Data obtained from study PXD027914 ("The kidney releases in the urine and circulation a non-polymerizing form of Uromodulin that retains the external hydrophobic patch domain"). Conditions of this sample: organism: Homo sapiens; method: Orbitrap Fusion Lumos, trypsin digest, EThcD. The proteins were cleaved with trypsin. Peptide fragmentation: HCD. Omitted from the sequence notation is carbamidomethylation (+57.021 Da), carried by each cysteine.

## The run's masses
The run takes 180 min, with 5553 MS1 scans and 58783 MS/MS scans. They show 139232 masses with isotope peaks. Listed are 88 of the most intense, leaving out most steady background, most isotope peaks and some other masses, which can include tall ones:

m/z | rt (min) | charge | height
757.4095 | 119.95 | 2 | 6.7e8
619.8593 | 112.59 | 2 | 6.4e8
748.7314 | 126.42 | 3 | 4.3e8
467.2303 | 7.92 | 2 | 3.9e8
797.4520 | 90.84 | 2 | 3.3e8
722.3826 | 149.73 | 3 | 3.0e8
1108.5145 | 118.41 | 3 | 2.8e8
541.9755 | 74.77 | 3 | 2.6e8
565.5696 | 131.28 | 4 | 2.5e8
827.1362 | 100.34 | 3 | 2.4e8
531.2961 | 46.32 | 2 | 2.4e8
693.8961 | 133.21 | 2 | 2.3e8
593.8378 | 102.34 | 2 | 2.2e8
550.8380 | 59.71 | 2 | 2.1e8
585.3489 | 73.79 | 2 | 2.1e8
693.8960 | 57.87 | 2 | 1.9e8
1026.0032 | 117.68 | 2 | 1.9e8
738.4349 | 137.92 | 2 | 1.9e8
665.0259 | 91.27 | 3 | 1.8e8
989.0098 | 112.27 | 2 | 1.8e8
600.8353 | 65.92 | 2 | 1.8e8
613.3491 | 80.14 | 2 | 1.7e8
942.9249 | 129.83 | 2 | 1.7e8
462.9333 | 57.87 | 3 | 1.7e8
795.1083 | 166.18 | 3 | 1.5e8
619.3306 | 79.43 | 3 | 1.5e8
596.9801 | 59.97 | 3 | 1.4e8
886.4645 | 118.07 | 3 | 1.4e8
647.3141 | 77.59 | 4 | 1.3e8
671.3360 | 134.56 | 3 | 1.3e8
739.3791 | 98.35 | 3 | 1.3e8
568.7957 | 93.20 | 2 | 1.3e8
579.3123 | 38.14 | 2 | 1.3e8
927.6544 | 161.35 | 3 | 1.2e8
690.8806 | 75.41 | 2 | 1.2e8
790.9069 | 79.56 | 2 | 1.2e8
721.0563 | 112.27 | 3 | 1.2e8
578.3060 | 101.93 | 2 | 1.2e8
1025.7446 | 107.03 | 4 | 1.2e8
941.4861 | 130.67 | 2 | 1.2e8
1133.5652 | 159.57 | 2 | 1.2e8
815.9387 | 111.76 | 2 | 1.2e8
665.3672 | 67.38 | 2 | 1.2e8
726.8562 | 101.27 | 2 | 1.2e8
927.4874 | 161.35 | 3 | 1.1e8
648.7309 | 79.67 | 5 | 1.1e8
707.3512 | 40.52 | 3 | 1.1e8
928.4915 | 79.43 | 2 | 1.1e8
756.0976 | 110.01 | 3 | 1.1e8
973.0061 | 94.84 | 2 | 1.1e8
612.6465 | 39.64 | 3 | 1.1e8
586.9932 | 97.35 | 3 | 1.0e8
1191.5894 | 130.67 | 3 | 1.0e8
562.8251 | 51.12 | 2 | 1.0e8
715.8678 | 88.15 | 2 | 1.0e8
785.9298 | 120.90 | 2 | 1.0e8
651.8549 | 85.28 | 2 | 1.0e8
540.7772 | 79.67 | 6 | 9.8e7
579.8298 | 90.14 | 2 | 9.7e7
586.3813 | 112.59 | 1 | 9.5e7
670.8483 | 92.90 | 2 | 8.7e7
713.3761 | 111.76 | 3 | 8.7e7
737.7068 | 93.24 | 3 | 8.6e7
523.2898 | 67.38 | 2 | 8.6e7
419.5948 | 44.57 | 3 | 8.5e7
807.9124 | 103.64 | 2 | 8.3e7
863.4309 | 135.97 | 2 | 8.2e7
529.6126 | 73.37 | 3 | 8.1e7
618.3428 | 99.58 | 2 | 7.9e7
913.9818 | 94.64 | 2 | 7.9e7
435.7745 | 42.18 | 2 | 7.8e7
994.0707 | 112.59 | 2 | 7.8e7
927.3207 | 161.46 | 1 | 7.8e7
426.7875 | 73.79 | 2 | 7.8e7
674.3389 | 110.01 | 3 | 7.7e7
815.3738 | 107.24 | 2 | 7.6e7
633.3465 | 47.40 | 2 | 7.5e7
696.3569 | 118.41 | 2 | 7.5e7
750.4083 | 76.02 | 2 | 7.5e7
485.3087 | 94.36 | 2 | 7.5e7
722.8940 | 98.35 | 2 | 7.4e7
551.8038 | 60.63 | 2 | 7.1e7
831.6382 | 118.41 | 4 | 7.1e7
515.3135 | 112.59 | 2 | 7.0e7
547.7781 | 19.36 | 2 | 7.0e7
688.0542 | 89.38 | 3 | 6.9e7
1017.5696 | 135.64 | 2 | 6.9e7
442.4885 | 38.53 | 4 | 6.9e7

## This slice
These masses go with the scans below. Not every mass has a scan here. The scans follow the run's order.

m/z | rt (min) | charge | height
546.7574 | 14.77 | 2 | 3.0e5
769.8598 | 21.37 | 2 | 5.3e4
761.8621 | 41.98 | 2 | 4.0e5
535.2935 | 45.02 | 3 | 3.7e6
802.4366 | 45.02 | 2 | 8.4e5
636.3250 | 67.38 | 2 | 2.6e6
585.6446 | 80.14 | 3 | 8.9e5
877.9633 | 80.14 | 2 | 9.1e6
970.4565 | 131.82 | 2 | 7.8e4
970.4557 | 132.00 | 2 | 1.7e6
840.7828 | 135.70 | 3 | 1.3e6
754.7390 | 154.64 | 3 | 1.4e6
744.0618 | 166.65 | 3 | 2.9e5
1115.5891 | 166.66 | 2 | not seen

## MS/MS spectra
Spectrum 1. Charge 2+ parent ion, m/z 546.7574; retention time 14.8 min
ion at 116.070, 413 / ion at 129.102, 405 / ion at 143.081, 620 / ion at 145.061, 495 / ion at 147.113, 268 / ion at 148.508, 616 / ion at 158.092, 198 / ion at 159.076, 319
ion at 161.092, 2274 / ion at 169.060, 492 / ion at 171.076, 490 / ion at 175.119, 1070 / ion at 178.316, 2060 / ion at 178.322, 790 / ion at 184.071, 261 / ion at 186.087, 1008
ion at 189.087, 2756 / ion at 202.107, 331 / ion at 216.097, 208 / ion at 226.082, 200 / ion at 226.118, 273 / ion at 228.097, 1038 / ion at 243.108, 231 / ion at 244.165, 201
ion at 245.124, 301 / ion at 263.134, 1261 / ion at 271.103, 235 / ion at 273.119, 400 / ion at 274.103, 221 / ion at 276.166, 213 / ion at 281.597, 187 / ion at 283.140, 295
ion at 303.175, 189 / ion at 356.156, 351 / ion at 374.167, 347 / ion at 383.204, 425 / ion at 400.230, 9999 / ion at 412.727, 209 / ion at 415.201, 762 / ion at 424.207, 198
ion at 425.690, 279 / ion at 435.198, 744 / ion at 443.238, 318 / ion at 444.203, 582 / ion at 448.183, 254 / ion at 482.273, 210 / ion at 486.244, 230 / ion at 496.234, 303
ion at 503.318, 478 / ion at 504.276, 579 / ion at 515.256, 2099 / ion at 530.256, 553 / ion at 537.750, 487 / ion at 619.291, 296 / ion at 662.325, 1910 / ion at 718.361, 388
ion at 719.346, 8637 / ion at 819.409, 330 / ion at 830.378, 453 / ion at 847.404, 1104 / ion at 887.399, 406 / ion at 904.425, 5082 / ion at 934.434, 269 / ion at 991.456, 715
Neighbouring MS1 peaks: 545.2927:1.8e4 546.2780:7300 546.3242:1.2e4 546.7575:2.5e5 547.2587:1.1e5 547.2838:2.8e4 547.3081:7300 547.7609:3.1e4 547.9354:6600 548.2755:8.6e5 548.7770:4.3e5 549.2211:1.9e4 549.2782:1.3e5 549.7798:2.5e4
Annotated peaks: 175.12 is y1; 303.18 is y2; 400.23 is y3; 515.26 is y4; 662.33 is y5; 719.35 is y6; 847.40 is y7; 424.21 is y7^2; 904.43 is y8; 991.46 is y9; 496.23 is y9^2; 189.09 is b2; 374.17 is b4; 158.09 is y1-17; 383.20 is y3-17; 830.38 is y7-17; 415.20 is y7-18^2; 887.40 is y8-17; 444.20 is y8-17^2; 171.08 is b2-18; 228.10 is b3-18; 356.16 is b4-18; 161.09 is a2; 537.75 is precursor-18^2; 145.06 is int(SG); 186.09 is int(GQ); 226.12 is int(PQ); 243.11 is int(GQG); 273.12 is int(SGQ); 448.18 is int(QGFD)
Ranked matches:
- TSGQGFDPQR - 99%

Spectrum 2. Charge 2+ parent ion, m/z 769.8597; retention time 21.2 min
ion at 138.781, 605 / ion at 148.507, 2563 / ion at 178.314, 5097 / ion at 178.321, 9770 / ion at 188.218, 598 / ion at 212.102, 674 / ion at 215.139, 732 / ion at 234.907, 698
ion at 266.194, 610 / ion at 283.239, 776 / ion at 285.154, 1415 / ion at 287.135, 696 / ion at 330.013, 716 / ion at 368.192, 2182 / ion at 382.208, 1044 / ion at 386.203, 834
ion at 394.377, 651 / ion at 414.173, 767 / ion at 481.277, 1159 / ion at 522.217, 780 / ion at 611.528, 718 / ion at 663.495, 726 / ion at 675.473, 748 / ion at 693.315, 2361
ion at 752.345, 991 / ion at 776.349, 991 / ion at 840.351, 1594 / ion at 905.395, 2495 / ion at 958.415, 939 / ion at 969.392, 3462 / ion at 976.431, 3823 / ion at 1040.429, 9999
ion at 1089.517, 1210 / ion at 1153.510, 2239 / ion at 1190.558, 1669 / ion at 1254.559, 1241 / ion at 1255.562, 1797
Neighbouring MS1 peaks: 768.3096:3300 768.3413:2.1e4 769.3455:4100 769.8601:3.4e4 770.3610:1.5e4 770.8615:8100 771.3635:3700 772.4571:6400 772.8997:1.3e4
Annotated peaks: 693.32 is y7; 840.35 is y8; 969.39 is y9; 1040.43 is y10; 1153.51 is y11; 1254.56 is y12; 285.15 is b3; 386.20 is b4; 776.35 is y8-64; 905.40 is y9-64; 976.43 is y10-64; 1089.52 is y11-64; 1190.56 is y12-64; 368.19 is b4-18; 481.28 is b5-18; 287.14 is int(GQT); 1255.56 is y12 isotope
Ranked matches:
- VGQTIAEM[Oxidation]GSTGTDR - 90%

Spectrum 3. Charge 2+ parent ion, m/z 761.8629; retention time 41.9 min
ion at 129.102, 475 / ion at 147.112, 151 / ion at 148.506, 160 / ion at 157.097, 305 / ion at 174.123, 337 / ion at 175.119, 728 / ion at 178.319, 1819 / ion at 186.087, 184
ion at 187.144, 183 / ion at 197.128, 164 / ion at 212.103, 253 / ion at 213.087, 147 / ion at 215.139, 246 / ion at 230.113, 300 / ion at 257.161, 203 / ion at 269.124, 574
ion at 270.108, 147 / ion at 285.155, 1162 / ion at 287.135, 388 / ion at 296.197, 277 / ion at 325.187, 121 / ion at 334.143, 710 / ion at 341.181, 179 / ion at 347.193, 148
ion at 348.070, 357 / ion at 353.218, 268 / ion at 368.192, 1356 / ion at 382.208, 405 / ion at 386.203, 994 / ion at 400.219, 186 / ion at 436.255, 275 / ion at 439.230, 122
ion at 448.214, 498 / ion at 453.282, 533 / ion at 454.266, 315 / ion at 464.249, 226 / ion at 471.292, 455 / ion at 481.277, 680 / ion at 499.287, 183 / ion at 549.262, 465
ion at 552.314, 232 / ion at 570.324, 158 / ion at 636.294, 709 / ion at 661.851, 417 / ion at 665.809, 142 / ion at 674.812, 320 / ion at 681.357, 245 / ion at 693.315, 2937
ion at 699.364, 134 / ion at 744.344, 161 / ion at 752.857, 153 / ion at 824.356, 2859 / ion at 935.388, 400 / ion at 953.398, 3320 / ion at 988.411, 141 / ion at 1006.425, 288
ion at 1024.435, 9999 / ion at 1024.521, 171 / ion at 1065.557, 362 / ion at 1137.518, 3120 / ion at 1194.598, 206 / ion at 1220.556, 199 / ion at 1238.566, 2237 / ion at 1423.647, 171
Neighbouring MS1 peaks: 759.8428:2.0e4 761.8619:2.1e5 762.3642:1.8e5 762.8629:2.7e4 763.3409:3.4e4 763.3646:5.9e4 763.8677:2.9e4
Relative to scan 2, this peptide measures about 15.99 Da lighter. The peaks in common include scan 2's b3, b4 and y7. Shifted by that mass: scan 2's y8 to 824.36, y9 to 953.40, y10 to 1024.44, y11 to 1137.52, y12 to 1238.57.
Annotated peaks: 175.12 is y1; 448.21 is y4; 549.26 is y5; 636.29 is y6; 693.32 is y7; 824.36 is y8; 953.40 is y9; 1024.44 is y10; 1137.52 is y11; 1238.57 is y12; 1423.65 is y14; 157.10 is b2; 285.16 is b3; 386.20 is b4; 499.29 is b5; 570.32 is b6; 699.36 is b7; 935.39 is y9-18; 1006.43 is y10-18; 1220.56 is y12-18; 674.81 is y13-18^2; 368.19 is b4-18; 481.28 is b5-18; 552.31 is b6-18; 681.36 is b7-18; 129.10 is a2; 257.16 is a3; 471.29 is a5; 752.86 is precursor-18^2; 186.09 is int(GQ); 187.14 is int(TI-28); 197.13 is int(TI-18); 212.10 is int(QT-18); 215.14 is int(TI); 230.11 is int(QT); 269.12 is int(GQT-18); 287.14 is int(GQT); 400.22 is int(GQTI)
Ranked matches:
- VGQTIAEMGSTGTDR - 99%

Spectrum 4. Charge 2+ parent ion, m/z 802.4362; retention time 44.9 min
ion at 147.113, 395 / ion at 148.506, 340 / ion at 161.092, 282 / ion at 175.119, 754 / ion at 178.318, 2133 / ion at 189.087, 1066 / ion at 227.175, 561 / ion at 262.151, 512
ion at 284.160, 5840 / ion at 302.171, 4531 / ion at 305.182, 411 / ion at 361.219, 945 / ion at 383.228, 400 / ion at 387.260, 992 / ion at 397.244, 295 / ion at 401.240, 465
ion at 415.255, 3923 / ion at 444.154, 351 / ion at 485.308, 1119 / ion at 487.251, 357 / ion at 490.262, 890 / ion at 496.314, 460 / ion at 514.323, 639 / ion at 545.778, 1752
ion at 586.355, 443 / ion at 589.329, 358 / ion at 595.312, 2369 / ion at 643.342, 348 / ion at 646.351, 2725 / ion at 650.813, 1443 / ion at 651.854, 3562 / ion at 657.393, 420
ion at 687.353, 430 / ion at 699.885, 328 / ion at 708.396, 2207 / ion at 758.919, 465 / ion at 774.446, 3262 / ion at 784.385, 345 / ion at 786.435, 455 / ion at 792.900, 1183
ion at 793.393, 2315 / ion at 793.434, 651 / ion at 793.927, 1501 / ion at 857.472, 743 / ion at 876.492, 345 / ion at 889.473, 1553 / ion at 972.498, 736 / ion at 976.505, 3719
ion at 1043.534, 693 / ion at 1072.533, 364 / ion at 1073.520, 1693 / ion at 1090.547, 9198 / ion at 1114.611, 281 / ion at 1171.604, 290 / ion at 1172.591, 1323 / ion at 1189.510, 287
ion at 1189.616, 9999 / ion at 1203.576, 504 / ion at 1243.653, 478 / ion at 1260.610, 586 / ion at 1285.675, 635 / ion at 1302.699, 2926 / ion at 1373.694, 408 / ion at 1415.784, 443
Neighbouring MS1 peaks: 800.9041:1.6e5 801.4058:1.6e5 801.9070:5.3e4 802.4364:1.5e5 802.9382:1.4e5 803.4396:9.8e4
Annotated peaks: 175.12 is y1; 262.15 is y2; 361.22 is y3; 490.26 is y4; 589.33 is y5; 646.35 is y6; 774.45 is y7; 889.47 is y8; 976.51 is y9; 1090.55 is y10; 545.78 is y10^2; 1189.62 is y11; 595.31 is y11^2; 1302.70 is y12; 651.85 is y12^2; 1415.78 is y13; 708.40 is y13^2; 758.92 is y14^2; 189.09 is b2; 302.17 is b3; 415.26 is b4; 514.32 is b5; 1114.61 is b11; 1243.65 is b12; 1072.53 is y10-18; 1073.52 is y10-17; 1171.60 is y11-18; 1172.59 is y11-17; 1285.68 is y12-17; 643.34 is y12-17^2; 699.89 is y13-17^2; 284.16 is b3-18; 397.24 is b4-18; 496.31 is b5-18; 161.09 is a2; 387.26 is a4; 793.43 is precursor-18^2; 793.93 is precursor-17^2; 227.18 is int(II)
Ranked matches:
- STIIVNSDKGVEVSR - 99%
Further peaks fit a co-eluting peptide: TDSPCADAEATPGALK (2+), giving 147.11 is y1; 485.31 is y5; 586.36 is y6; 657.39 is y7; 786.44 is y8; 857.47 is y9; 972.50 is y10; 1043.53 is y11

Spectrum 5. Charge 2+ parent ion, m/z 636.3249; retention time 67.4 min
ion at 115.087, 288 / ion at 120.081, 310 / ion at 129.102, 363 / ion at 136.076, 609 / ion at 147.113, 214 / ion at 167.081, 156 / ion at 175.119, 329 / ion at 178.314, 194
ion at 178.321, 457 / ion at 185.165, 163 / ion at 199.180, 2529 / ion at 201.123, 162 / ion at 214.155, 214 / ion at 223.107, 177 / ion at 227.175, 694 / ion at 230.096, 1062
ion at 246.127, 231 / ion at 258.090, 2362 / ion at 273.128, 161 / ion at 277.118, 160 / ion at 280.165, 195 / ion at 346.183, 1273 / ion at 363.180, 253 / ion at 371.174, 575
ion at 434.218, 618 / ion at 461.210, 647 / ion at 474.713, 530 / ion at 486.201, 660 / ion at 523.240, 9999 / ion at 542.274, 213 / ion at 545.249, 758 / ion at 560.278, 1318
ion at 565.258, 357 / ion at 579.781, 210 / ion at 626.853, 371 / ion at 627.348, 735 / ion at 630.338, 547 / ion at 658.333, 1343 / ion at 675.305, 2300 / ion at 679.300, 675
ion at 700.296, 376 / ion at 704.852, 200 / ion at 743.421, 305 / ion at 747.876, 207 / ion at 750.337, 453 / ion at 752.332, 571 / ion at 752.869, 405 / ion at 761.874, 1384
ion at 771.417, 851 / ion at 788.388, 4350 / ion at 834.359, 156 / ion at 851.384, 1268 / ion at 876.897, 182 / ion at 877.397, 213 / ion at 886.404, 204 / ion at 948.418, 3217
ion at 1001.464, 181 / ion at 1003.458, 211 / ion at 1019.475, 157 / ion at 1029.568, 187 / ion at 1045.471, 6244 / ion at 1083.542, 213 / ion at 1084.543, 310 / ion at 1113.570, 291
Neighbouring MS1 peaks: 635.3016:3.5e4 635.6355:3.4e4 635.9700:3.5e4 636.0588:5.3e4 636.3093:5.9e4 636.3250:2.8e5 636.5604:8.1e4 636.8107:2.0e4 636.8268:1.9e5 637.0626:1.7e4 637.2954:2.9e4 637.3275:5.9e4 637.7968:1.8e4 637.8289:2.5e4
Annotated peaks: 175.12 is y1; 346.18 is y3; 461.21 is y4; 560.28 is y5; 675.31 is y6; 788.39 is y7; 948.42 is y8; 474.71 is y8^2; 1045.47 is y9; 523.24 is y9^2; 579.78 is y10^2; 227.18 is b2; 199.18 is a2; 230.10 is int(PC-28); 258.09 is int(PC); 371.17 is int(IPC); 486.20 is int(PCLD); 700.30 is int(PCLDVD)
Ranked matches:
- IIPCLDVDNGR - 99%
Further peaks fit a co-eluting peptide: RDICLIPSSAHGTNPATANMAGMR (4+), giving 363.18 is y3; 434.22 is y4; 545.25 is b4; 565.26 is y5; 658.33 is b5; 679.30 is y6; 750.34 is y7; 771.42 is b6; 851.38 is y8; 1019.48 is y10; 1113.57 is b10

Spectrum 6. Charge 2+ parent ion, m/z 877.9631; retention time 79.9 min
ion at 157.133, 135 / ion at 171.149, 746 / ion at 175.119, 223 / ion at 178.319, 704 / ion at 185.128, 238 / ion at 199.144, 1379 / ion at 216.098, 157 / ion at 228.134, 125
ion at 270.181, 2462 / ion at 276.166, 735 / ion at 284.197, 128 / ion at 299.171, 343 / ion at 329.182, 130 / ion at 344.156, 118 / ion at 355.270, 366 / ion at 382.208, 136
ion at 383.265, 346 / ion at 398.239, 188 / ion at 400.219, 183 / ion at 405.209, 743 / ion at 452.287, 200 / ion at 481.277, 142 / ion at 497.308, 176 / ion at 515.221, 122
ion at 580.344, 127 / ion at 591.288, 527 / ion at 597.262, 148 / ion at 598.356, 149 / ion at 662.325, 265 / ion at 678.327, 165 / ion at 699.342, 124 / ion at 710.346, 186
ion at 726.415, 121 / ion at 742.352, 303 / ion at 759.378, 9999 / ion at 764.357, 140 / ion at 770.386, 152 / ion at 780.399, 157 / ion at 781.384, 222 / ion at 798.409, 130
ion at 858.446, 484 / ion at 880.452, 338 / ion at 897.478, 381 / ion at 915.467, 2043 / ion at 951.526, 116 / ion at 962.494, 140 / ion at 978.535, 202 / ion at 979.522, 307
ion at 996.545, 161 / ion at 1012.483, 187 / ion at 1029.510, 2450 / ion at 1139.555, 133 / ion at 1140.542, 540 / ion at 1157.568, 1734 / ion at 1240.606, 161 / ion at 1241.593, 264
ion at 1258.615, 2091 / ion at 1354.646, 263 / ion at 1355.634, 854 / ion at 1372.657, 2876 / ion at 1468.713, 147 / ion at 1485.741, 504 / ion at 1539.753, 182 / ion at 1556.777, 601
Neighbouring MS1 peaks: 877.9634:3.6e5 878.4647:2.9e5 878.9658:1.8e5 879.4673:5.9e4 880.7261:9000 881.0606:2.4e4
Annotated peaks: 175.12 is y1; 276.17 is y2; 405.21 is y3; 591.29 is y4; 662.33 is y5; 759.38 is y6; 858.45 is y7; 915.47 is y8; 1029.51 is y9; 1157.57 is y10; 1258.62 is y11; 1372.66 is y12; 1485.74 is y13; 1556.78 is y14; 199.14 is b2; 270.18 is b3; 383.27 is b4; 497.31 is b5; 598.36 is b6; 726.42 is b7; 897.48 is b9; 996.55 is b10; 742.35 is y6-17; 1012.48 is y9-17; 1139.56 is y10-18; 1140.54 is y10-17; 1240.61 is y11-18; 1241.59 is y11-17; 1354.65 is y12-18; 1355.63 is y12-17; 1468.71 is y13-17; 1539.75 is y14-17; 770.39 is y14-17^2; 580.34 is b6-18; 880.45 is b9-17; 978.54 is b10-18; 979.52 is b10-17; 171.15 is a2; 355.27 is a4; 157.13 is int(AL-28); 185.13 is int(AL); 216.10 is int(NT); 228.13 is int(LN); 284.20 is int(VAL); 299.17 is int(ALN); 329.18 is int(LNT); 344.16 is int(NTQ); 398.24 is int(VALN); 400.22 is int(ALNT)
Ranked matches:
- VVALNTQNGVPAWETR - 99%

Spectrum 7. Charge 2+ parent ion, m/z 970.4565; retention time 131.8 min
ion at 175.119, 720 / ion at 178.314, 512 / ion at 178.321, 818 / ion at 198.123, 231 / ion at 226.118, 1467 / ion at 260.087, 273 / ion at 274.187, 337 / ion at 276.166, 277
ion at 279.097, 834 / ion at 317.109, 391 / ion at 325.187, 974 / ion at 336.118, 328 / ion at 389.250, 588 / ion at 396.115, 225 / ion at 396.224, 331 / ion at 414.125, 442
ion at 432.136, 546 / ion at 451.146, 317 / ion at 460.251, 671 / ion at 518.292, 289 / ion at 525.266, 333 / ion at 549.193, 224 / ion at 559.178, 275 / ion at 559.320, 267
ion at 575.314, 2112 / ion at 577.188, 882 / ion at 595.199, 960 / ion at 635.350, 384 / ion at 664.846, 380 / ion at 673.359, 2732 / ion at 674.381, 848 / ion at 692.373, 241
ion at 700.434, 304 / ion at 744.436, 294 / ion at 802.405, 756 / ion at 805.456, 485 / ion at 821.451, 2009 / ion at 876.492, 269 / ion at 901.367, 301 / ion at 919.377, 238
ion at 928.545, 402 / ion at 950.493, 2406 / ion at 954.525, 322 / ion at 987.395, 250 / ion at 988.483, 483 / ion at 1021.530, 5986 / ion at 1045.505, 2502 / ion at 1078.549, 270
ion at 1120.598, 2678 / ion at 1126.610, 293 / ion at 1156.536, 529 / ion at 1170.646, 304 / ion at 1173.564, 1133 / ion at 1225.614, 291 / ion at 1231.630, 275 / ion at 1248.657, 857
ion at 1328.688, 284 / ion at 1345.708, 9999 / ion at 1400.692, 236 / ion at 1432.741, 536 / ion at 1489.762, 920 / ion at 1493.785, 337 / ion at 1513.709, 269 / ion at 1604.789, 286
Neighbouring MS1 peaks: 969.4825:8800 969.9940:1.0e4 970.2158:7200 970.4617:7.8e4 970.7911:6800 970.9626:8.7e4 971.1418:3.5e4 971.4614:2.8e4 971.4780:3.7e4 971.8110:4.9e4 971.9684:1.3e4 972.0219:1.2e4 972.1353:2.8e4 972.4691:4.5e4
Annotated peaks: 175.12 is y1; 276.17 is y2; 389.25 is y3; 518.29 is y4; 575.31 is y5; 674.38 is y6; 821.45 is y7; 950.49 is y8; 1021.53 is y9; 1120.60 is y10; 1248.66 is y11; 1345.71 is y12; 673.36 is y12^2; 1432.74 is y13; 1489.76 is y14; 1604.79 is y15; 336.12 is b3; 451.15 is b4; 595.20 is b6; 919.38 is b9; 1231.63 is y11-17; 1328.69 is y12-17; 664.85 is y12-17^2; 577.19 is b6-18; 901.37 is b9-18; 198.12 is int(PQ-28); 226.12 is int(PQ); 260.09 is int(DGS); 279.10 is int(DY); 325.19 is int(PQV); 396.22 is int(PQVA); 525.27 is int(PQVAE)
Ranked matches:
- GDYDGSPQVAEFVGELTR - 99%

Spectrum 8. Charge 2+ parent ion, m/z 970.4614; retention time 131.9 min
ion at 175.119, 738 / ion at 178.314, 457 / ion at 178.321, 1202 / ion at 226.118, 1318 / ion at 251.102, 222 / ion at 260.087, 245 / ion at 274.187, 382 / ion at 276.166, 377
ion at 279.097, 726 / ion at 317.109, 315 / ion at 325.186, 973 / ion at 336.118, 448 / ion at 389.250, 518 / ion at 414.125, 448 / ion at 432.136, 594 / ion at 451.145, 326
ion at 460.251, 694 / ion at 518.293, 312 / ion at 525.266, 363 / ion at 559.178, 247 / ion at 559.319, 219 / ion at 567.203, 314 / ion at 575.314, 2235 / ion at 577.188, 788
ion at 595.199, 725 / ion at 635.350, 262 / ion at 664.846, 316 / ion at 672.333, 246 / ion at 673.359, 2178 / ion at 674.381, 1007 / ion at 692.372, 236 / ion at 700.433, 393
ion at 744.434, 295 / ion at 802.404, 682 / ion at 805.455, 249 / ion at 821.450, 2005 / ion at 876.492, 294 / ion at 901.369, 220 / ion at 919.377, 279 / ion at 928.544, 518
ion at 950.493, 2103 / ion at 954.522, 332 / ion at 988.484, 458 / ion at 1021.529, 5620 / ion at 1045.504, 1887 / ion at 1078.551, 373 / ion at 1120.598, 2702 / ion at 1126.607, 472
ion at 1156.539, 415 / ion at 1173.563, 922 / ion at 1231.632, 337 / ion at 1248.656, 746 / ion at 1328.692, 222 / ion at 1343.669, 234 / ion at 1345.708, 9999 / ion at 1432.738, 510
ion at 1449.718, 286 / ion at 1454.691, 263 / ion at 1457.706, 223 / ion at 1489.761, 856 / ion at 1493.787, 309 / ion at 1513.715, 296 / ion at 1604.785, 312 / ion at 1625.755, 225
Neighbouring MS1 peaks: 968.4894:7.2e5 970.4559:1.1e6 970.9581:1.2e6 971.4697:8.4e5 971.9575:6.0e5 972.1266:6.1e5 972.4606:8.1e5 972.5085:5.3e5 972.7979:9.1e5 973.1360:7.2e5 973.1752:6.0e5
The same precursor as scan 7 and at about the same time. Shared peaks include scan 7's y9, y10, y11, y12, y12^2, y13, y14 and y15.
Annotated peaks: 175.12 is y1; 276.17 is y2; 389.25 is y3; 518.29 is y4; 575.31 is y5; 674.38 is y6; 821.45 is y7; 950.49 is y8; 1021.53 is y9; 1120.60 is y10; 1248.66 is y11; 1345.71 is y12; 673.36 is y12^2; 1432.74 is y13; 1489.76 is y14; 1604.79 is y15; 336.12 is b3; 451.15 is b4; 595.20 is b6; 919.38 is b9; 1231.63 is y11-17; 1328.69 is y12-17; 664.85 is y12-17^2; 577.19 is b6-18; 901.37 is b9-18; 567.20 is a6; 226.12 is int(PQ); 251.10 is int(DY-28); 260.09 is int(DGS); 279.10 is int(DY); 325.19 is int(PQV); 525.27 is int(PQVAE); 672.33 is int(PQVAEF)
Ranked matches:
- GDYDGSPQVAEFVGELTR - 90%

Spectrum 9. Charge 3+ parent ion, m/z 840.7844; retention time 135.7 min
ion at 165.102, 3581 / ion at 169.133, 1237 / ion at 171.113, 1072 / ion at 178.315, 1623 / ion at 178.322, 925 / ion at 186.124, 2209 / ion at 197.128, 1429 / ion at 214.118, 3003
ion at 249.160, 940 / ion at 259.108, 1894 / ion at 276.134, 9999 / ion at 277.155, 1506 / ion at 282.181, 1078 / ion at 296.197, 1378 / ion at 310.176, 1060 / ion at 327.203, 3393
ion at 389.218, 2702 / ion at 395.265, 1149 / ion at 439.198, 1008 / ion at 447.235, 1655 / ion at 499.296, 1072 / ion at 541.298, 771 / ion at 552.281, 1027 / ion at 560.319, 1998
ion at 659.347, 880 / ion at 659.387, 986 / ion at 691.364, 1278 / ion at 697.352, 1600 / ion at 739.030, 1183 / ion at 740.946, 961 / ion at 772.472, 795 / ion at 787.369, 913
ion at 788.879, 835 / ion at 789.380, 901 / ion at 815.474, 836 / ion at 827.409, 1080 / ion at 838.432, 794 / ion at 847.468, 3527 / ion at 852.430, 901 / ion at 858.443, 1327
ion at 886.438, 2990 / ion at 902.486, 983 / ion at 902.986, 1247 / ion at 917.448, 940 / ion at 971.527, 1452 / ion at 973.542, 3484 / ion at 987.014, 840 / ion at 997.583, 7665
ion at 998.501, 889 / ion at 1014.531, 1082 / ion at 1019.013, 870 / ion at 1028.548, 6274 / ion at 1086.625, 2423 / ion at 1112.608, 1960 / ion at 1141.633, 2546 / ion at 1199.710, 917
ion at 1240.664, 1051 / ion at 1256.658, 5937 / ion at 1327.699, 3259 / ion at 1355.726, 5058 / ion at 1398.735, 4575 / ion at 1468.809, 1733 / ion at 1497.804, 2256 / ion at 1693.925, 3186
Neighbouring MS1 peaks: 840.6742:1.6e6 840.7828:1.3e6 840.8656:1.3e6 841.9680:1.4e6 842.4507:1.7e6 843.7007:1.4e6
Annotated peaks: 310.18 is y2; 447.24 is y3; 560.32 is y4; 659.39 is y5; 772.47 is y6; 997.58 is y8; 499.30 is y8^2; 1112.61 is y9; 1240.66 is y10; 1327.70 is y11; 1398.74 is y12; 1497.80 is y13; 1693.93 is y15; 847.47 is y15^2; 276.13 is b2; 389.22 is b3; 552.28 is b4; 827.41 is b6; 691.36 is y12-17^2; 902.49 is y16-18^2; 902.99 is y16-17^2; 259.11 is b2-17; 169.13 is int(PV-28); 171.11 is int(VA); 197.13 is int(PV); 249.16 is int(LY-28); 277.16 is int(LY); 296.20 is int(PVV); 439.20 is int(YFQ)
Ranked matches:
- FQLYFQPVVASQDPQLVLHYK - 99%

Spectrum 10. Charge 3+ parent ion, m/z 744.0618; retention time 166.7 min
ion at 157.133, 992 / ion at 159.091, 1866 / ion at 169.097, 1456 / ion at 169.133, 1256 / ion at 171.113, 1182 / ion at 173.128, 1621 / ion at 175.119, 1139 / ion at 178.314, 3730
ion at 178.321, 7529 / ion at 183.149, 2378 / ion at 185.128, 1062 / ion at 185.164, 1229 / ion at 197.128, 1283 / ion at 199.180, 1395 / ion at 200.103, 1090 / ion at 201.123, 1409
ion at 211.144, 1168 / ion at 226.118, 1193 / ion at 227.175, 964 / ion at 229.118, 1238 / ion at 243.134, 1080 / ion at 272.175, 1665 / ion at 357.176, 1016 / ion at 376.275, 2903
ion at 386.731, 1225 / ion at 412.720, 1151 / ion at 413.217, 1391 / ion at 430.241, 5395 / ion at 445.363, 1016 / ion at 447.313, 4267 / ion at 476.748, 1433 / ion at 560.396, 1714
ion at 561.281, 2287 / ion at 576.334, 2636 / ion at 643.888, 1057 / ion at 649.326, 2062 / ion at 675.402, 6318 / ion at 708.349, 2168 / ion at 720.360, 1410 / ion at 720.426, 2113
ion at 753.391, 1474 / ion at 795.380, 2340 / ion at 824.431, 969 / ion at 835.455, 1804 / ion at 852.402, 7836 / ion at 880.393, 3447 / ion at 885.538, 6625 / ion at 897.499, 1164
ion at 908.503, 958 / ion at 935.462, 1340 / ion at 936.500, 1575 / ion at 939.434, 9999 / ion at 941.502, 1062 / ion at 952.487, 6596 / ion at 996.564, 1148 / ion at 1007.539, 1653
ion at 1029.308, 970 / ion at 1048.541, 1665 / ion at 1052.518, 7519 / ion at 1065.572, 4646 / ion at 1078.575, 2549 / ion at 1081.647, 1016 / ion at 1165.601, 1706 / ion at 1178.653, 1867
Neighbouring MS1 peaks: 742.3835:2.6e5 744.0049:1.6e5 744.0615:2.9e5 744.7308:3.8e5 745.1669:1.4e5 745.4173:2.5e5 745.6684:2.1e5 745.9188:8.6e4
Annotated peaks: 175.12 is y1; 430.24 is y4; 561.28 is y5; 708.35 is y6; 795.38 is y7; 852.40 is y8; 939.43 is y9; 1052.52 is y10; 1165.60 is y11; 753.39 is b6; 824.43 is b7; 952.49 is b8; 1065.57 is b9; 1178.65 is b10; 413.22 is y4-17; 835.46 is y16-18^2; 935.46 is b8-17; 1048.54 is b9-17; 272.18 is a2; 157.13 is int(LA-28); 173.13 is int(LS-28); 183.15 is int(PL-28); 185.13 is int(LA); 199.18 is int(LI-28); 200.10 is int(AQ); 201.12 is int(LS); 211.14 is int(PL); 227.18 is int(LI); 243.13 is int(IE); 357.18 is int(IEN); 159.09 is Imm-W
Ranked matches:
- WIENPLAQLILSGSFMPGTR - 99%

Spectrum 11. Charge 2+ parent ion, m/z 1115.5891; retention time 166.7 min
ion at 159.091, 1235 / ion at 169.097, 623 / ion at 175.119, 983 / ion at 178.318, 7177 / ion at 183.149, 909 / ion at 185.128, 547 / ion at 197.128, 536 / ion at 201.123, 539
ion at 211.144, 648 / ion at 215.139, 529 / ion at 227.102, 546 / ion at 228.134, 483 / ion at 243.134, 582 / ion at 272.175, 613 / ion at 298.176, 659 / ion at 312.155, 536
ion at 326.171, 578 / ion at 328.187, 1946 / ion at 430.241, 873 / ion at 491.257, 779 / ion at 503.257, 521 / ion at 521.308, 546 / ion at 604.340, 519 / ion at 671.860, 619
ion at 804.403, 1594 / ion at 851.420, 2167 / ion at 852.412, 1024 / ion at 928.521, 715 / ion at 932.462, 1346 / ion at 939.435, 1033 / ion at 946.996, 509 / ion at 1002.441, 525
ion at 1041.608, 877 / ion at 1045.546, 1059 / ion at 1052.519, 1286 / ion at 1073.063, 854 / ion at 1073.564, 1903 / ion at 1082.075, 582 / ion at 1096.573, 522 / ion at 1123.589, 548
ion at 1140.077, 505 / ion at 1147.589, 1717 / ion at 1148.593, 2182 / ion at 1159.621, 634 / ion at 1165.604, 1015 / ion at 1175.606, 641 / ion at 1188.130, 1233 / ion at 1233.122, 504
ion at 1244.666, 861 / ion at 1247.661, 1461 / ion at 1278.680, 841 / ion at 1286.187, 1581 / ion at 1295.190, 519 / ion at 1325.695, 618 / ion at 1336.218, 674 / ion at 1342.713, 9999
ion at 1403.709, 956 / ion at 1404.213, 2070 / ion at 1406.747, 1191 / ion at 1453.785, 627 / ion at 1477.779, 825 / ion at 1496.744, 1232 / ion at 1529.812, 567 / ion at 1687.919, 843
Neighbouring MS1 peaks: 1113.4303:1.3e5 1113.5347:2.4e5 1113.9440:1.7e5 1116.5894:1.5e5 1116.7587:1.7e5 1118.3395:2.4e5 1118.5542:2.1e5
The same neutral mass as scan 10, at another charge and at about the same time. Shared peaks include that scan's y1, y4, y9, y10 and y11.
Annotated peaks: 175.12 is y1; 430.24 is y4; 939.44 is y9; 1052.52 is y10; 1165.60 is y11; 1278.68 is y12; 1406.75 is y13; 1477.78 is y14; 1687.92 is y16; 1147.59 is y11-18; 272.18 is a2; 159.09 is Imm-W; 1148.59 is y11-18 isotope
Ranked matches:
- WIENPLAQLILSGSFMPGTR - 99%

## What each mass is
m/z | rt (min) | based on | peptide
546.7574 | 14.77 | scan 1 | TSGQGFDPQR
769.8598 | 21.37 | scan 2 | VGQTIAEM[Oxidation]GSTGTDR
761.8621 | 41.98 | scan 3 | VGQTIAEMGSTGTDR
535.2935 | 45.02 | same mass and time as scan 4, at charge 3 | STIIVNSDKGVEVSR
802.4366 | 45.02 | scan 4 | STIIVNSDKGVEVSR
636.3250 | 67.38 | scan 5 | IIPCLDVDNGR
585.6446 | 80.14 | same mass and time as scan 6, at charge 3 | VVALNTQNGVPAWETR
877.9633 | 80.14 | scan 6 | VVALNTQNGVPAWETR
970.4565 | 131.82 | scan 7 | GDYDGSPQVAEFVGELTR
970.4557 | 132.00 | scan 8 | GDYDGSPQVAEFVGELTR
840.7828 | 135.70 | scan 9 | FQLYFQPVVASQDPQLVLHYK
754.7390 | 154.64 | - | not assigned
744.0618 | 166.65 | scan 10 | WIENPLAQLILSGSFMPGTR
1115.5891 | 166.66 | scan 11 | WIENPLAQLILSGSFMPGTR